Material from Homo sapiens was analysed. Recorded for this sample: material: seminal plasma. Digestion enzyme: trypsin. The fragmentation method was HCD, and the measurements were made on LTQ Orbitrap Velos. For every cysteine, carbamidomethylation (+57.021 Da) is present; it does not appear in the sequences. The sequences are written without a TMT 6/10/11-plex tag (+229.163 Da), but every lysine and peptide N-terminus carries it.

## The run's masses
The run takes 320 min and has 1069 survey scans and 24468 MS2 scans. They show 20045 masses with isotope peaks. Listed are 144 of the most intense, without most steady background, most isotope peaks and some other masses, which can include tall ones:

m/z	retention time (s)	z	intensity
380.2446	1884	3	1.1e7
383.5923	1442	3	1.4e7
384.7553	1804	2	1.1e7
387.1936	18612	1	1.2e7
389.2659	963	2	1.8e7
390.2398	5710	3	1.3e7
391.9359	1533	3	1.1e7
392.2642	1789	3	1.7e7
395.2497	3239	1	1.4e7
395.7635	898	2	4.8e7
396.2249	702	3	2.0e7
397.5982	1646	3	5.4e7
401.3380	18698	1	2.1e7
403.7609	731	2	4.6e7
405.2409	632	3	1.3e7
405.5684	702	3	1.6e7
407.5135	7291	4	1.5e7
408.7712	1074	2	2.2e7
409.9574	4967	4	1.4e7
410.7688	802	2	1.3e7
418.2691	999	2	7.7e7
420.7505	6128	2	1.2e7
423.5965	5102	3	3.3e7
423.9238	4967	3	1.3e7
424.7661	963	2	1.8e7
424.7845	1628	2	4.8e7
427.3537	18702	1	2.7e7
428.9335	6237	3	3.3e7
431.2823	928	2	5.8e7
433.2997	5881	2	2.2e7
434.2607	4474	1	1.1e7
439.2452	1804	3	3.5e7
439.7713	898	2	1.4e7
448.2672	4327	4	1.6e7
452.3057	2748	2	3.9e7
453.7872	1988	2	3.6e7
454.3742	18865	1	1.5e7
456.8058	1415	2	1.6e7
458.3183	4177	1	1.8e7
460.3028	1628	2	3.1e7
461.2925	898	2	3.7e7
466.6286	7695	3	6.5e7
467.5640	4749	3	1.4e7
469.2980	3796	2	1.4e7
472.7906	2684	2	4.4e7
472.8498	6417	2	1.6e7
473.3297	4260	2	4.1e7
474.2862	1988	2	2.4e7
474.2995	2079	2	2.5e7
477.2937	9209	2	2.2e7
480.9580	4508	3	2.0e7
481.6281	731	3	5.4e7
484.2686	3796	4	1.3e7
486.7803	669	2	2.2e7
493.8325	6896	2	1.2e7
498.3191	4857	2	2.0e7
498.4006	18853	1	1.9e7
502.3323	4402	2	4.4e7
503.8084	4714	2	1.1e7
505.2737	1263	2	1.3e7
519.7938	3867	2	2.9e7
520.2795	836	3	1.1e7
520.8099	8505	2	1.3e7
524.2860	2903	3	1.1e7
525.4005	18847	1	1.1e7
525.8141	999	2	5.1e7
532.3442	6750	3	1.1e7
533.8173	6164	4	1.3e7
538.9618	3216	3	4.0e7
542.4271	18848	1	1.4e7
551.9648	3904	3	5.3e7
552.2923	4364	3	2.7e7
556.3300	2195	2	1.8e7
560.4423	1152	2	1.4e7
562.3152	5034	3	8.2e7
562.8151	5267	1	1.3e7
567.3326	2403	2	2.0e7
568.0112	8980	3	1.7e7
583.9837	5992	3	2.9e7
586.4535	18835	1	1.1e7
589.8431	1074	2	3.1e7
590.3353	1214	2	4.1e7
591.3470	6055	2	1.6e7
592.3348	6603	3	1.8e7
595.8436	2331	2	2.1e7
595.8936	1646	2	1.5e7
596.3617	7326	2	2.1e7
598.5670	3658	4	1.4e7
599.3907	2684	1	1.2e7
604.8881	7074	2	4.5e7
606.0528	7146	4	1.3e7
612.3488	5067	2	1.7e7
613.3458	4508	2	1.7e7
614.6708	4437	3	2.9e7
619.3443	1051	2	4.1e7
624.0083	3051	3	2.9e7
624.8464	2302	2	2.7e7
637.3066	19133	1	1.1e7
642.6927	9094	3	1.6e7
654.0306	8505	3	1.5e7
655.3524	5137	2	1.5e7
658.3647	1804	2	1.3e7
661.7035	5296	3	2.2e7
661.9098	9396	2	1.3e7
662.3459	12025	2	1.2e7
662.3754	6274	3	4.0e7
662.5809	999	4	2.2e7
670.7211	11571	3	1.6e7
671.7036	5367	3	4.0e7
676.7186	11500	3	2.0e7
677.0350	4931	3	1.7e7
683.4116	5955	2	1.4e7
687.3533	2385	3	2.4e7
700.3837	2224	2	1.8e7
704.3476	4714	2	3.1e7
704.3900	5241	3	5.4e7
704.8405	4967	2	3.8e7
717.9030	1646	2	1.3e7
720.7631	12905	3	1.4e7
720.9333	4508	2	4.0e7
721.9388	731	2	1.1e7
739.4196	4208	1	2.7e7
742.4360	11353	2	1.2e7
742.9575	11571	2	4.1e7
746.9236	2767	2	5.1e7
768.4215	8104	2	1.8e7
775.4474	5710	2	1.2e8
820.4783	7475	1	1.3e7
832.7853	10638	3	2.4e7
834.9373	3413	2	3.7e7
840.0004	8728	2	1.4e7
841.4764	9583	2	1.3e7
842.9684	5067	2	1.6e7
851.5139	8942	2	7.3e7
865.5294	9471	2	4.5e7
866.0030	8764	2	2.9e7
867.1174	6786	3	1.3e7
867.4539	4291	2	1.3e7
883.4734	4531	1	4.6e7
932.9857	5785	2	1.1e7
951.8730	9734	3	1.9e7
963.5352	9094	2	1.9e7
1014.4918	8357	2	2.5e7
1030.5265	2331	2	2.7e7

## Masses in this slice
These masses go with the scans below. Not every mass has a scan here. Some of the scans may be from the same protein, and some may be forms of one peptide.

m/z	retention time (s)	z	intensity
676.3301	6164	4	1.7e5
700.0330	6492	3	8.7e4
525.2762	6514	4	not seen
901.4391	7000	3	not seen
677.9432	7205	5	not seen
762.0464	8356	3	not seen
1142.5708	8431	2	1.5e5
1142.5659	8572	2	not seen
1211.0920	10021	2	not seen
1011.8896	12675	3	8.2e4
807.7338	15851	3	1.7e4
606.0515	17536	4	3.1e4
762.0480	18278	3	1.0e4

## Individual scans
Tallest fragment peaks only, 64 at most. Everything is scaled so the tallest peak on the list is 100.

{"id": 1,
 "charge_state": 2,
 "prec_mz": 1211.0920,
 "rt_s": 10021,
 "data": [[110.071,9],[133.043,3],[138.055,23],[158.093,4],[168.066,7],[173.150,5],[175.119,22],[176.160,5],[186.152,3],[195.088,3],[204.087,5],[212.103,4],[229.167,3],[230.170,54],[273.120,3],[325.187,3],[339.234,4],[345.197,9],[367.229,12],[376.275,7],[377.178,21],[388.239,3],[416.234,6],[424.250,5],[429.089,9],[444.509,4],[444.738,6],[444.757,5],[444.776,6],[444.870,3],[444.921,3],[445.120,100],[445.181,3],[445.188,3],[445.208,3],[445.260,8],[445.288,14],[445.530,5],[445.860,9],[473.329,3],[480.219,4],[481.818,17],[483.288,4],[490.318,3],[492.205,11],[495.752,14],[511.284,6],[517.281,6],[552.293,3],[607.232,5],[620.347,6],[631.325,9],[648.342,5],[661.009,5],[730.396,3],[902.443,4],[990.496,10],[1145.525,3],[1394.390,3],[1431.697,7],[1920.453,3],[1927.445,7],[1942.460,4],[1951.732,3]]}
First choice: HGSHGGLDIVIIEQEDDSDR
Probability: 0.90
Not ruled out: none
Identified fragments: 230.170 = intact tag, 175.119 = y(1), 377.178 = y(3), 367.229 = b(1), 492.205 = y(4), 990.496 = b(8), 110.071 = immonium H, 1431.697 = y(12), 511.284 = b(3), 620.347 = a(4), 424.250 = b(2), 607.232 = y(5), 648.342 = b(4), 483.288 = a(3), 339.234 = a(1), 158.093 = y(1)-NH3, 273.120 = y(2)-NH3

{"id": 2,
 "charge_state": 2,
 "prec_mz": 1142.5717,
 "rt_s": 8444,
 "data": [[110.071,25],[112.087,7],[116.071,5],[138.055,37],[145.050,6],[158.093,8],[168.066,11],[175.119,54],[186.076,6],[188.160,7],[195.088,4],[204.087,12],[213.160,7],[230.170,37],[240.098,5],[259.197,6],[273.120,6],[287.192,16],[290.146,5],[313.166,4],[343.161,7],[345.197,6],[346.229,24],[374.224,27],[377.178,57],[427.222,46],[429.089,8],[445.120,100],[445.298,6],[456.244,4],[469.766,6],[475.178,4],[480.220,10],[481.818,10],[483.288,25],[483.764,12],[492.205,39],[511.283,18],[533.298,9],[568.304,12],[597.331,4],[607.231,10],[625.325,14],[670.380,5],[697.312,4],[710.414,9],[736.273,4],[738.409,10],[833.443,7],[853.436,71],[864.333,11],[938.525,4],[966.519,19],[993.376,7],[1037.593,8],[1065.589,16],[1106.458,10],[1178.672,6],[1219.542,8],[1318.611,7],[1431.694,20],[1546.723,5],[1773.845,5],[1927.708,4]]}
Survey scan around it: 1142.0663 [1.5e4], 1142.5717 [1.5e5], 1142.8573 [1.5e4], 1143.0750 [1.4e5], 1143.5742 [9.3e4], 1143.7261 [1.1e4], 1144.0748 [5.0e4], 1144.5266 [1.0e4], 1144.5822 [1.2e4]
Relative to scan 1, the neutral mass is about 137.04 Da lighter. Recurring here: scan 1's y(1), y(3), y(4), y(5) and y(12). Moved by the same mass: scan 1's b(8) to 853.436 (b(7) here).
First choice: GSHGGLDIVIIEQEDDSDR
Probability: 0.99
Not ruled out: none
Identified fragments: 853.436 = b(7), 377.178 = y(3), 175.119 = y(1), 492.205 = y(4), 230.170 = intact tag, 374.224 = b(2), 483.288 = a(3), 110.071 = immonium H, 346.229 = a(2), 1431.694 = y(12), 966.519 = b(8), 511.283 = b(3), 1065.589 = b(9), 287.192 = b(1), 625.325 = b(5), 568.304 = b(4), 864.333 = y(7), 1106.458 = y(9), 607.231 = y(5), 738.409 = b(6), 710.414 = a(6), 533.298 = b(9)++, 158.093 = y(1)-NH3, 1219.542 = y(10), 1037.593 = a(9), 993.376 = y(8), 112.087 = immonium R-NH3, 343.161 = GGLD internal, 213.160 = IV internal, 1318.611 = y(11), 259.197 = a(1), 273.120 = y(2)-NH3, 1178.672 = b(10), 1773.845 = y(16), 290.146 = y(2), 1546.723 = y(13), 938.525 = a(8), 597.331 = a(5), 475.178 = y(4)-NH3, 736.273 = y(6), 195.088 = HG internal

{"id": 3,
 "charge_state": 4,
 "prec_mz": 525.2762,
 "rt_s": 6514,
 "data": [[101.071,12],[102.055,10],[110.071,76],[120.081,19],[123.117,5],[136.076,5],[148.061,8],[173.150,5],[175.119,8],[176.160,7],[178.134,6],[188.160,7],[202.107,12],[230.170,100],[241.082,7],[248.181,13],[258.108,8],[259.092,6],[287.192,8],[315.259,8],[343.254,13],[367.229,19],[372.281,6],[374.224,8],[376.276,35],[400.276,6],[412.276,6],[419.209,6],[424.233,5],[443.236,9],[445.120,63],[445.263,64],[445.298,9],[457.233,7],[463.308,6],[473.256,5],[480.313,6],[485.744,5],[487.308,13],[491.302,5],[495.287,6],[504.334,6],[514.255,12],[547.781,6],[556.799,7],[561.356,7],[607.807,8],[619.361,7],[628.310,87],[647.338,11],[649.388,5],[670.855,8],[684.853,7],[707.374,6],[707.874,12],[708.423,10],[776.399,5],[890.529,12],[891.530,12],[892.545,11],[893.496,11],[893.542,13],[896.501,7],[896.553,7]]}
First choice: HQHGSHGGLDIVIIEQE
Probability: 0.99
Not ruled out: none
Identified fragments: 230.170 = intact tag, 628.310 = b(10)++, 110.071 = immonium H, 367.229 = b(1), 514.255 = b(8)++, 101.071 = immonium Q, 102.055 = immonium E, 258.108 = y(2)-H2O, 148.061 = y(1), 684.853 = b(11)++, 457.233 = b(6)++, 495.287 = b(2), 419.209 = b(10)+++, 259.092 = y(2)-NH3, 485.744 = b(7)++, 776.399 = b(5)

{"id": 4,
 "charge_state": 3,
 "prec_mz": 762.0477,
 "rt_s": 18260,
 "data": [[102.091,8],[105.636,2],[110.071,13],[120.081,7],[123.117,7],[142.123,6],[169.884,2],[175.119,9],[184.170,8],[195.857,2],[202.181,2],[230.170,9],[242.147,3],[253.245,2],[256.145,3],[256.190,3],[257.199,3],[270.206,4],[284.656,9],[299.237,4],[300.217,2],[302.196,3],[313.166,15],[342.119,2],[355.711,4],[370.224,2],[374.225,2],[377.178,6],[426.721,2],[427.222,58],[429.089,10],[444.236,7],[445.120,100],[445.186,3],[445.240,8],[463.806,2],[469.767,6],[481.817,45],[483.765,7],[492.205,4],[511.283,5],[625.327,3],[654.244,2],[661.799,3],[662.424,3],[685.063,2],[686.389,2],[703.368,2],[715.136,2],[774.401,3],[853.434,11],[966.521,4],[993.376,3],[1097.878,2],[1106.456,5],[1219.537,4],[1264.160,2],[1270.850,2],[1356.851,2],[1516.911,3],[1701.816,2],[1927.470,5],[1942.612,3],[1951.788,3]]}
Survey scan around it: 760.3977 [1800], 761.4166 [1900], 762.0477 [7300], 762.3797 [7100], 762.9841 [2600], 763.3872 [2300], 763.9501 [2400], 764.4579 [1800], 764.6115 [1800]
Same neutral mass as scan 2, at another charge, but 164 min later. Recurring here: that scan's b(7), b(8), y(1), y(3), y(4), y(8), y(9) and y(10).
First choice: GSHGGLDIVIIEQEDDSDR
Probability: 0.99
Not ruled out: none
Identified fragments: 427.222 = b(7)++, 313.166 = b(5)++, 110.071 = immonium H, 853.434 = b(7), 175.119 = y(1), 230.170 = intact tag, 284.656 = b(4)++, 483.765 = b(8)++, 377.178 = y(3), 511.283 = b(3), 1106.456 = y(9), 1219.537 = y(10), 492.205 = y(4), 966.521 = b(8), 256.145 = b(3)++, 625.327 = b(5), 993.376 = y(8), 374.225 = b(2)

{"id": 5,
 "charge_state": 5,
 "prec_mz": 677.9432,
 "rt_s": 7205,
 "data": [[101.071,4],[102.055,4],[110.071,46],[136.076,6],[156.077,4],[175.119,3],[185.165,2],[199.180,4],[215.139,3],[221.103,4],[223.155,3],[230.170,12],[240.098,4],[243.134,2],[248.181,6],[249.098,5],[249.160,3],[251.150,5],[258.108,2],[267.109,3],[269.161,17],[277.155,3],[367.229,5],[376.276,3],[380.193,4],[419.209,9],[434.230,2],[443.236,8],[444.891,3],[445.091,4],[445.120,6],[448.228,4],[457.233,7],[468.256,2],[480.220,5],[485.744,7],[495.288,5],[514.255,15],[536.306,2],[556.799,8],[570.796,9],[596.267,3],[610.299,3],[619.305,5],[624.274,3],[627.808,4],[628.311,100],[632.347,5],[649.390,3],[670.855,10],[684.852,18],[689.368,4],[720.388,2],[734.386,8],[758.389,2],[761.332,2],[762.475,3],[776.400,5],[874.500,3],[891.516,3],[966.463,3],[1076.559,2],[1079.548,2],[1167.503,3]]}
Relative to scan 3, this peptide measures about 1287.60 Da heavier. Recurring here: scan 3's b(2), b(5), b(6)++, b(7)++, b(8)++, b(10)++, b(10)+++ and b(11)++.
First choice: HQHGSHGGLDIVIIEQEDDSDRHLAQHL
Probability: 0.99
Not ruled out: none
Identified fragments: 628.311 = b(10)++, 110.071 = immonium H, 684.852 = b(11)++, 269.161 = y(2), 514.255 = b(8)++, 230.170 = intact tag, 419.209 = b(10)+++, 570.796 = b(9)++, 734.386 = b(12)++, 457.233 = b(6)++, 485.744 = b(7)++, 632.347 = b(3), 776.400 = b(5), 495.288 = b(2), 619.305 = b(10)-H2O++, 367.229 = b(1), 251.150 = y(2)-H2O, 101.071 = immonium Q, 380.193 = y(3)-NH3, 102.055 = immonium E, 689.368 = b(4), 240.098 = EQ-H2O internal, 448.228 = b(6)-H2O++, 215.139 = IE-CO internal, 874.500 = y(7), 468.256 = y(4), 243.134 = IE internal, 1076.559 = y(9), 758.389 = b(5)-H2O, 258.108 = EQ internal

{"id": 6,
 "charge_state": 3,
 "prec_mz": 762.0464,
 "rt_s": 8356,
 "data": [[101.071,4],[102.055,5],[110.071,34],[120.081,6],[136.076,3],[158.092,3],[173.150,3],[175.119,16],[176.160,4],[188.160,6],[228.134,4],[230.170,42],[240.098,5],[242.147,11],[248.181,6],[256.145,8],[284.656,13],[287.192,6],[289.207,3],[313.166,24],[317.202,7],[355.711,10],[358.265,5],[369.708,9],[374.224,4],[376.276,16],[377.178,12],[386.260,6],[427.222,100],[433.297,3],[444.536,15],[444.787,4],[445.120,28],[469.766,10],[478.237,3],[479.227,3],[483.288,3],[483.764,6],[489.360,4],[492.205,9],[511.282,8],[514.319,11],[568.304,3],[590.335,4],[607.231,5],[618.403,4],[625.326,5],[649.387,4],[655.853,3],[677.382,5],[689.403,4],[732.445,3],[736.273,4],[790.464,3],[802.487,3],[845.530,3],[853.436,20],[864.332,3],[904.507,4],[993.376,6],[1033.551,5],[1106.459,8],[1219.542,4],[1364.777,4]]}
Same precursor as scan 4, but 165 min earlier. The peaks in common include that scan's b(7)++, b(8)++, y(1), y(3), y(4), y(8), y(9) and y(10).
First choice: GSHGGLDIVIIEQEDDSDR
Probability: 0.99
Not ruled out: none
Identified fragments: 427.222 = b(7)++, 230.170 = intact tag, 110.071 = immonium H, 313.166 = b(5)++, 853.436 = b(7), 175.119 = y(1), 284.656 = b(4)++, 377.178 = y(3), 492.205 = y(4), 369.708 = b(6)++, 511.282 = b(3), 1106.459 = y(9), 256.145 = b(3)++, 993.376 = y(8), 483.764 = b(8)++, 287.192 = b(1), 625.326 = b(5), 102.055 = immonium E, 607.231 = y(5), 1219.542 = y(10), 101.071 = immonium Q, 374.224 = b(2), 228.134 = GGL internal, 736.273 = y(6), 864.332 = y(7), 568.304 = b(4), 158.092 = y(1)-NH3, 483.288 = a(3)

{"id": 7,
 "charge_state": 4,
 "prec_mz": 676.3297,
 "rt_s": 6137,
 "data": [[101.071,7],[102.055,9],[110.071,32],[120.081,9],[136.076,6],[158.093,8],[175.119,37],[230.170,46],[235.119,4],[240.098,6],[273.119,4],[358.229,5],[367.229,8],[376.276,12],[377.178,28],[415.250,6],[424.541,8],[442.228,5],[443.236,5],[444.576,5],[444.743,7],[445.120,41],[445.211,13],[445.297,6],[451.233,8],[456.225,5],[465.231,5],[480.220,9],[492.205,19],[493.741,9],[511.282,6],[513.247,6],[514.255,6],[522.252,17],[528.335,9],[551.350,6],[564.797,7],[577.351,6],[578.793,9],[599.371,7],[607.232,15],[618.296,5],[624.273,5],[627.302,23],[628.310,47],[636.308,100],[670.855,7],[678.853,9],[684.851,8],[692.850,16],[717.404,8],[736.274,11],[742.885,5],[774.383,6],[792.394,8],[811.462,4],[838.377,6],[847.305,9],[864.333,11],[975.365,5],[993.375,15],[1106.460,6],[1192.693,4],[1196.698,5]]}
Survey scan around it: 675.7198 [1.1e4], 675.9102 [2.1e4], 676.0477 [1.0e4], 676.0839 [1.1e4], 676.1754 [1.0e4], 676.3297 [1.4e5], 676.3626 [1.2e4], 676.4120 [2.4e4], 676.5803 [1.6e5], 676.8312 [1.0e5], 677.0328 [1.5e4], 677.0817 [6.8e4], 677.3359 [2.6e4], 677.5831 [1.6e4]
First choice: HQH(ox)GSHGGLDIVIIEQEDDSDR
Probability: 0.30
Not ruled out: H(ox)QHGSHGGLDIVIIEQEDDSDR [0.30]
Localization is not certain.
Identified fragments (top candidate): 636.308 = b(10)++, 230.170 = intact tag, 175.119 = y(1), 110.071 = immonium H, 377.178 = y(3), 627.302 = b(10)-H2O++, 492.205 = y(4), 522.252 = b(8)++, 692.850 = b(11)++, 993.375 = y(8), 607.232 = y(5), 736.274 = y(6), 864.333 = y(7), 493.741 = b(7)++, 847.305 = y(7)-NH3, 102.055 = immonium E, 578.793 = b(9)++, 424.541 = b(10)+++, 792.394 = b(5), 367.229 = b(1), 158.093 = y(1)-NH3, 101.071 = immonium Q, 1106.460 = y(9), 513.247 = b(8)-H2O++, 774.383 = b(5)-H2O, 465.231 = b(6)++, 456.225 = b(6)-H2O++, 975.365 = y(8)-H2O, 273.119 = y(2)-NH3

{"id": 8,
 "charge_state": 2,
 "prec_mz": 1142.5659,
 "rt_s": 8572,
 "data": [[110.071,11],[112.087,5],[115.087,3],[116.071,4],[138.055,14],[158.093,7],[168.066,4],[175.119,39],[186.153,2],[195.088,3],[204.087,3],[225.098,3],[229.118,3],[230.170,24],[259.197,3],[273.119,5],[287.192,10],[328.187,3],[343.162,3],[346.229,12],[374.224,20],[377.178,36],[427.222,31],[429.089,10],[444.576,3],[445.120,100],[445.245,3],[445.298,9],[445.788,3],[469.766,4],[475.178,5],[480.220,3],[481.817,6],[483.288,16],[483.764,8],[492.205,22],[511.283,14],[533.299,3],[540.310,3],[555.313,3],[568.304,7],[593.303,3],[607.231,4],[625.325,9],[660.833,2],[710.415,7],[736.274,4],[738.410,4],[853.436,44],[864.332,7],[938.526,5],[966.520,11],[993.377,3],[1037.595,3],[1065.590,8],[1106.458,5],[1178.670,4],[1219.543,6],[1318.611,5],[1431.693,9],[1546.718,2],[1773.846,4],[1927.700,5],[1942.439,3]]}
The same neutral mass as scan 6, at another charge, but 4 min later. The peaks in common include that scan's y(3), y(4), y(5), y(6), y(7), y(8), y(9) and y(10).
First choice: GSHGGLDIVIIEQEDDSDR
Probability: 0.99
Not ruled out: none
Identified fragments: 853.436 = b(7), 175.119 = y(1), 377.178 = y(3), 230.170 = intact tag, 492.205 = y(4), 374.224 = b(2), 483.288 = a(3), 511.283 = b(3), 346.229 = a(2), 110.071 = immonium H, 966.520 = b(8), 287.192 = b(1), 625.325 = b(5), 1431.693 = y(12), 1065.590 = b(9), 158.093 = y(1)-NH3, 864.332 = y(7), 710.415 = a(6), 568.304 = b(4), 1219.543 = y(10), 1106.458 = y(9), 938.526 = a(8), 1318.611 = y(11), 112.087 = immonium R-NH3, 475.178 = y(4)-NH3, 273.119 = y(2)-NH3, 736.274 = y(6), 738.410 = b(6), 607.231 = y(5), 1178.670 = b(10), 1773.846 = y(16), 195.088 = HG internal, 343.162 = GGLD internal, 533.299 = b(9)++, 328.187 = DIV internal, 993.377 = y(8), 225.098 = SH internal, 540.310 = a(4), 229.118 = LD internal, 259.197 = a(1), 1037.595 = a(9), 1546.718 = y(13)

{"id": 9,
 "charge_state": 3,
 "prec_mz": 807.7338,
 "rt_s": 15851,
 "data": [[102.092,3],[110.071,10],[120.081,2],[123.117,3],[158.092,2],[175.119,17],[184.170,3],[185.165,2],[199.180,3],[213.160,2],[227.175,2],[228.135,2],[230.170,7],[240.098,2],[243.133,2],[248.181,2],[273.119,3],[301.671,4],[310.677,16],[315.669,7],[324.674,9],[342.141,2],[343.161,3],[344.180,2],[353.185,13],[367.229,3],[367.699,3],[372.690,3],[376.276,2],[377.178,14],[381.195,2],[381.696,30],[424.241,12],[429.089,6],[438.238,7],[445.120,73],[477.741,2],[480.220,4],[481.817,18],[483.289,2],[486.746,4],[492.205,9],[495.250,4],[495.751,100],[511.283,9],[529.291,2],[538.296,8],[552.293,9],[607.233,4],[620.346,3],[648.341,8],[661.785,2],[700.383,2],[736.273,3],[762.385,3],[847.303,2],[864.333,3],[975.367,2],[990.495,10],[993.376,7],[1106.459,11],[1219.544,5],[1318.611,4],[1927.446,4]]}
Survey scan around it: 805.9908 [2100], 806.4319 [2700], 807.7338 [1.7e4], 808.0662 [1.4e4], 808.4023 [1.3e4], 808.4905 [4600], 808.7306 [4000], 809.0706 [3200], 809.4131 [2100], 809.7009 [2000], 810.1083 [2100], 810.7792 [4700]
Same neutral mass as scan 1, in a different charge state, but 97 min later. The peaks in common include scan 1's b(1), b(3), b(4), b(8), y(1), y(3), y(4) and y(5).
First choice: HGSHGGLDIVIIEQEDDSDR
Probability: 0.99
Not ruled out: none
Identified fragments: 495.751 = b(8)++, 381.696 = b(6)++, 175.119 = y(1), 377.178 = y(3), 353.185 = b(5)++, 1106.459 = y(9), 990.495 = b(8), 110.071 = immonium H, 511.283 = b(3), 552.293 = b(9)++, 324.674 = b(4)++, 492.205 = y(4), 648.341 = b(4), 438.238 = b(7)++, 230.170 = intact tag, 315.669 = b(4)-H2O++, 993.376 = y(8), 1219.544 = y(10), 486.746 = b(8)-H2O++, 1318.611 = y(11), 607.233 = y(5), 864.333 = y(7), 343.161 = GGLD internal, 367.229 = b(1), 736.273 = y(6), 199.180 = II-CO internal, 620.346 = a(4), 762.385 = b(6), 372.690 = b(6)-H2O++, 273.119 = y(2)-NH3, 243.133 = IE internal, 847.303 = y(7)-NH3, 228.135 = GGL internal, 158.092 = y(1)-NH3, 344.180 = b(5)-H2O++, 213.160 = IV internal, 975.367 = y(8)-H2O, 185.165 = IV-CO internal, 483.289 = a(3), 227.175 = II internal

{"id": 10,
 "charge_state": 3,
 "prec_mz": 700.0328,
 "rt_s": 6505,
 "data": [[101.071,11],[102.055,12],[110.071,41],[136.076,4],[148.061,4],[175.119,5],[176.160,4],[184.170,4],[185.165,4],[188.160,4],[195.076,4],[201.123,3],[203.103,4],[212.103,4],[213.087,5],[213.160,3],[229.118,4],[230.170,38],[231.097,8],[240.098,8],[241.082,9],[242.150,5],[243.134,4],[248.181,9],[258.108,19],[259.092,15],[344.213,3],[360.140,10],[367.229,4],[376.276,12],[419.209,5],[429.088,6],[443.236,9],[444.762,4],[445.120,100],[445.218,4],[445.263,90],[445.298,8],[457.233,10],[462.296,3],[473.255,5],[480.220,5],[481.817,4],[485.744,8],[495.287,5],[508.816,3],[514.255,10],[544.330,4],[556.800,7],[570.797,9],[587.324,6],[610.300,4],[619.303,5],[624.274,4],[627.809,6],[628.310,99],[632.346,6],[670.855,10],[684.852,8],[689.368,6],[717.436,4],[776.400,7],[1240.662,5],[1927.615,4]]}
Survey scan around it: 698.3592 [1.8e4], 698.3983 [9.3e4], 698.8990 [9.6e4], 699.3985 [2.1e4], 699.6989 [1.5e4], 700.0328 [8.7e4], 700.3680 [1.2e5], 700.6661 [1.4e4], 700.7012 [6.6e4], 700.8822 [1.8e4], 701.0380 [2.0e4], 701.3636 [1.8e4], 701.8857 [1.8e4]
The same neutral mass as scan 3, at another charge and at about the same time. Recurring here: scan 3's b(2), b(5), b(6)++, b(7)++, b(8)++, b(10)++, b(11)++ and y(1).
First choice: HQHGSHGGLDIVIIEQE
Probability: 0.99
Not ruled out: none
Identified fragments: 628.310 = b(10)++, 110.071 = immonium H, 230.170 = intact tag, 258.108 = y(2)-H2O, 259.092 = y(2)-NH3, 102.055 = immonium E, 101.071 = immonium Q, 514.255 = b(8)++, 457.233 = b(6)++, 570.797 = b(9)++, 684.852 = b(11)++, 485.744 = b(7)++, 776.400 = b(5), 689.368 = b(4), 632.346 = b(3), 619.303 = b(10)-H2O++, 495.287 = b(2), 367.229 = b(1), 148.061 = y(1)

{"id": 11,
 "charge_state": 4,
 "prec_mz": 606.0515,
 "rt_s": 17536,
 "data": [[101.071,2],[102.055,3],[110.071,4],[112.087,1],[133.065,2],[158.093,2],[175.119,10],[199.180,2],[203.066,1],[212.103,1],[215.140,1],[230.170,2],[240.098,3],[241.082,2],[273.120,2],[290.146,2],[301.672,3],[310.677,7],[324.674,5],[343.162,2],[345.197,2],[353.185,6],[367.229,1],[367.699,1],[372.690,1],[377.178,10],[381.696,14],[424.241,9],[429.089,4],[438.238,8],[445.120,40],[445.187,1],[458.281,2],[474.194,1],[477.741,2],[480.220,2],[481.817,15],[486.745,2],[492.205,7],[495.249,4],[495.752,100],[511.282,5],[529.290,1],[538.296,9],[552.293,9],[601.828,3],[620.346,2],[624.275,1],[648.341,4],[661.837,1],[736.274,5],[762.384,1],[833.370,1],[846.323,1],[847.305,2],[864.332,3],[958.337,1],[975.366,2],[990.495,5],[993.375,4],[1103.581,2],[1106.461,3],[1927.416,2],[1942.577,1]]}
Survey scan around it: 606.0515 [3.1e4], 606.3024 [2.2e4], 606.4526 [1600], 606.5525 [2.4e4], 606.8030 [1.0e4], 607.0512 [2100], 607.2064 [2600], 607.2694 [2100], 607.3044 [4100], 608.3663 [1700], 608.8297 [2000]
Same neutral mass as scan 9, at another charge, but 28 min later. Shared peaks include that scan's b(9)++, y(1), y(3), y(4), y(6), y(7), y(8) and y(9).
First choice: HGSHGGLDIVIIEQEDDSDR
Probability: 0.99
Not ruled out: none
Identified fragments: 495.752 = b(8)++, 381.696 = b(6)++, 175.119 = y(1), 377.178 = y(3), 552.293 = b(9)++, 438.238 = b(7)++, 492.205 = y(4), 353.185 = b(5)++, 324.674 = b(4)++, 990.495 = b(8), 511.282 = b(3), 736.274 = y(6), 648.341 = b(4), 993.375 = y(8), 110.071 = immonium H, 864.332 = y(7), 102.055 = immonium E, 601.828 = b(10)++, 1106.461 = y(9), 847.305 = y(7)-NH3, 343.162 = GGLD internal, 975.366 = y(8)-H2O, 273.120 = y(2)-NH3, 158.093 = y(1)-NH3, 230.170 = intact tag, 486.745 = b(8)-H2O++, 101.071 = immonium Q, 1103.581 = b(9), 290.146 = y(2), 620.346 = a(4), 112.087 = immonium R-NH3, 203.066 = DS internal, 762.384 = b(6), 372.690 = b(6)-H2O++, 846.323 = y(7)-H2O, 474.194 = y(4)-H2O, 367.229 = b(1)

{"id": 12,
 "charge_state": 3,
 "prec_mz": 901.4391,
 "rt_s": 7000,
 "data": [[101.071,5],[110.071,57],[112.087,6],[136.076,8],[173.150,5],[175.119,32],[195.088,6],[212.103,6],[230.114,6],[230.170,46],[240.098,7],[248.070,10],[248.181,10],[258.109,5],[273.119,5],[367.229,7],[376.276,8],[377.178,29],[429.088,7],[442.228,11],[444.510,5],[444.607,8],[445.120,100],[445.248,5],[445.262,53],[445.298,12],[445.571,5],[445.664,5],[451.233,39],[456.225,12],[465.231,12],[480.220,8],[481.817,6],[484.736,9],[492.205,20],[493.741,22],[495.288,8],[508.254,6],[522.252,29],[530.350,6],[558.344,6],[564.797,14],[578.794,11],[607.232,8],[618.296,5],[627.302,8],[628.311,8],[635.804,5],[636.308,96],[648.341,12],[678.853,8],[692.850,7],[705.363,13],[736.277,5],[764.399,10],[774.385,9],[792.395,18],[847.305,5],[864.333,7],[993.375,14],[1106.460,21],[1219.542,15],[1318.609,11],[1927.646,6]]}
Compared with scan 9, the neutral mass is about 281.12 Da heavier. The peaks in common include that scan's y(4), y(5), y(6), y(7), y(8), y(9), y(10) and y(11). Shifted by that mass, divided by the ion's charge: scan 9's b(3) to 792.395 (b(5) here), b(4)++ to 465.231 (b(6)++ here), b(5)++ to 493.741 (b(7)++ here), b(6)++ to 522.252 (b(8)++ here), b(7)++ to 578.794 (b(9)++ here).
First choice: HQH(ox)GSHGGLDIVIIEQEDDSDR
Probability: 0.90
Not ruled out: none
Identified fragments: 636.308 = b(10)++, 110.071 = immonium H, 230.170 = intact tag, 175.119 = y(1), 377.178 = y(3), 522.252 = b(8)++, 493.741 = b(7)++, 1106.460 = y(9), 492.205 = y(4), 792.395 = b(5), 1219.542 = y(10), 993.375 = y(8), 705.363 = b(4), 648.341 = b(3), 465.231 = b(6)++, 456.225 = b(6)-H2O++, 1318.609 = y(11), 578.794 = b(9)++, 764.399 = a(5), 484.736 = b(7)-H2O++, 774.385 = b(5)-H2O, 607.232 = y(5), 627.302 = b(10)-H2O++, 495.288 = b(2), 240.098 = EQ-H2O internal, 692.850 = b(11)++, 864.333 = y(7), 367.229 = b(1), 195.088 = HG internal, 112.087 = immonium R-NH3, 230.114 = EQ-CO internal, 258.109 = EQ internal, 847.305 = y(7)-NH3, 273.119 = y(2)-NH3, 736.277 = y(6), 101.071 = immonium Q

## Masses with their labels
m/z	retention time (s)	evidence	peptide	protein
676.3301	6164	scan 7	HQH(ox)GSHGGLDIVIIEQEDDSDR (only a guess)	SEMG1, if the peptide is right
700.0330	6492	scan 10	HQHGSHGGLDIVIIEQE	SEMG1
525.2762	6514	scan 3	HQHGSHGGLDIVIIEQE	SEMG1
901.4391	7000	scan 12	HQH(ox)GSHGGLDIVIIEQEDDSDR	SEMG1
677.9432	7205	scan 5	HQHGSHGGLDIVIIEQEDDSDRHLAQHL	SEMG1
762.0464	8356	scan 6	GSHGGLDIVIIEQEDDSDR	SEMG1
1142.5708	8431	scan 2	GSHGGLDIVIIEQEDDSDR	SEMG1
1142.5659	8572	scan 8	GSHGGLDIVIIEQEDDSDR	SEMG1
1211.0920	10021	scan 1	HGSHGGLDIVIIEQEDDSDR	SEMG1
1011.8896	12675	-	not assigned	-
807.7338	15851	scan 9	HGSHGGLDIVIIEQEDDSDR	SEMG1
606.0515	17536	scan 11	HGSHGGLDIVIIEQEDDSDR	SEMG1
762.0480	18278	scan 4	GSHGGLDIVIIEQEDDSDR	SEMG1

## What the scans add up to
- Scans 1, 2, 3, 4, 5, 6, 8, 9, 10, 11 and 12: 5 peptides of Semenogelin-1 (SEMG1, P04279). These scans cover residues 426-453 of its 462 residues. Scan 7 may belong here too.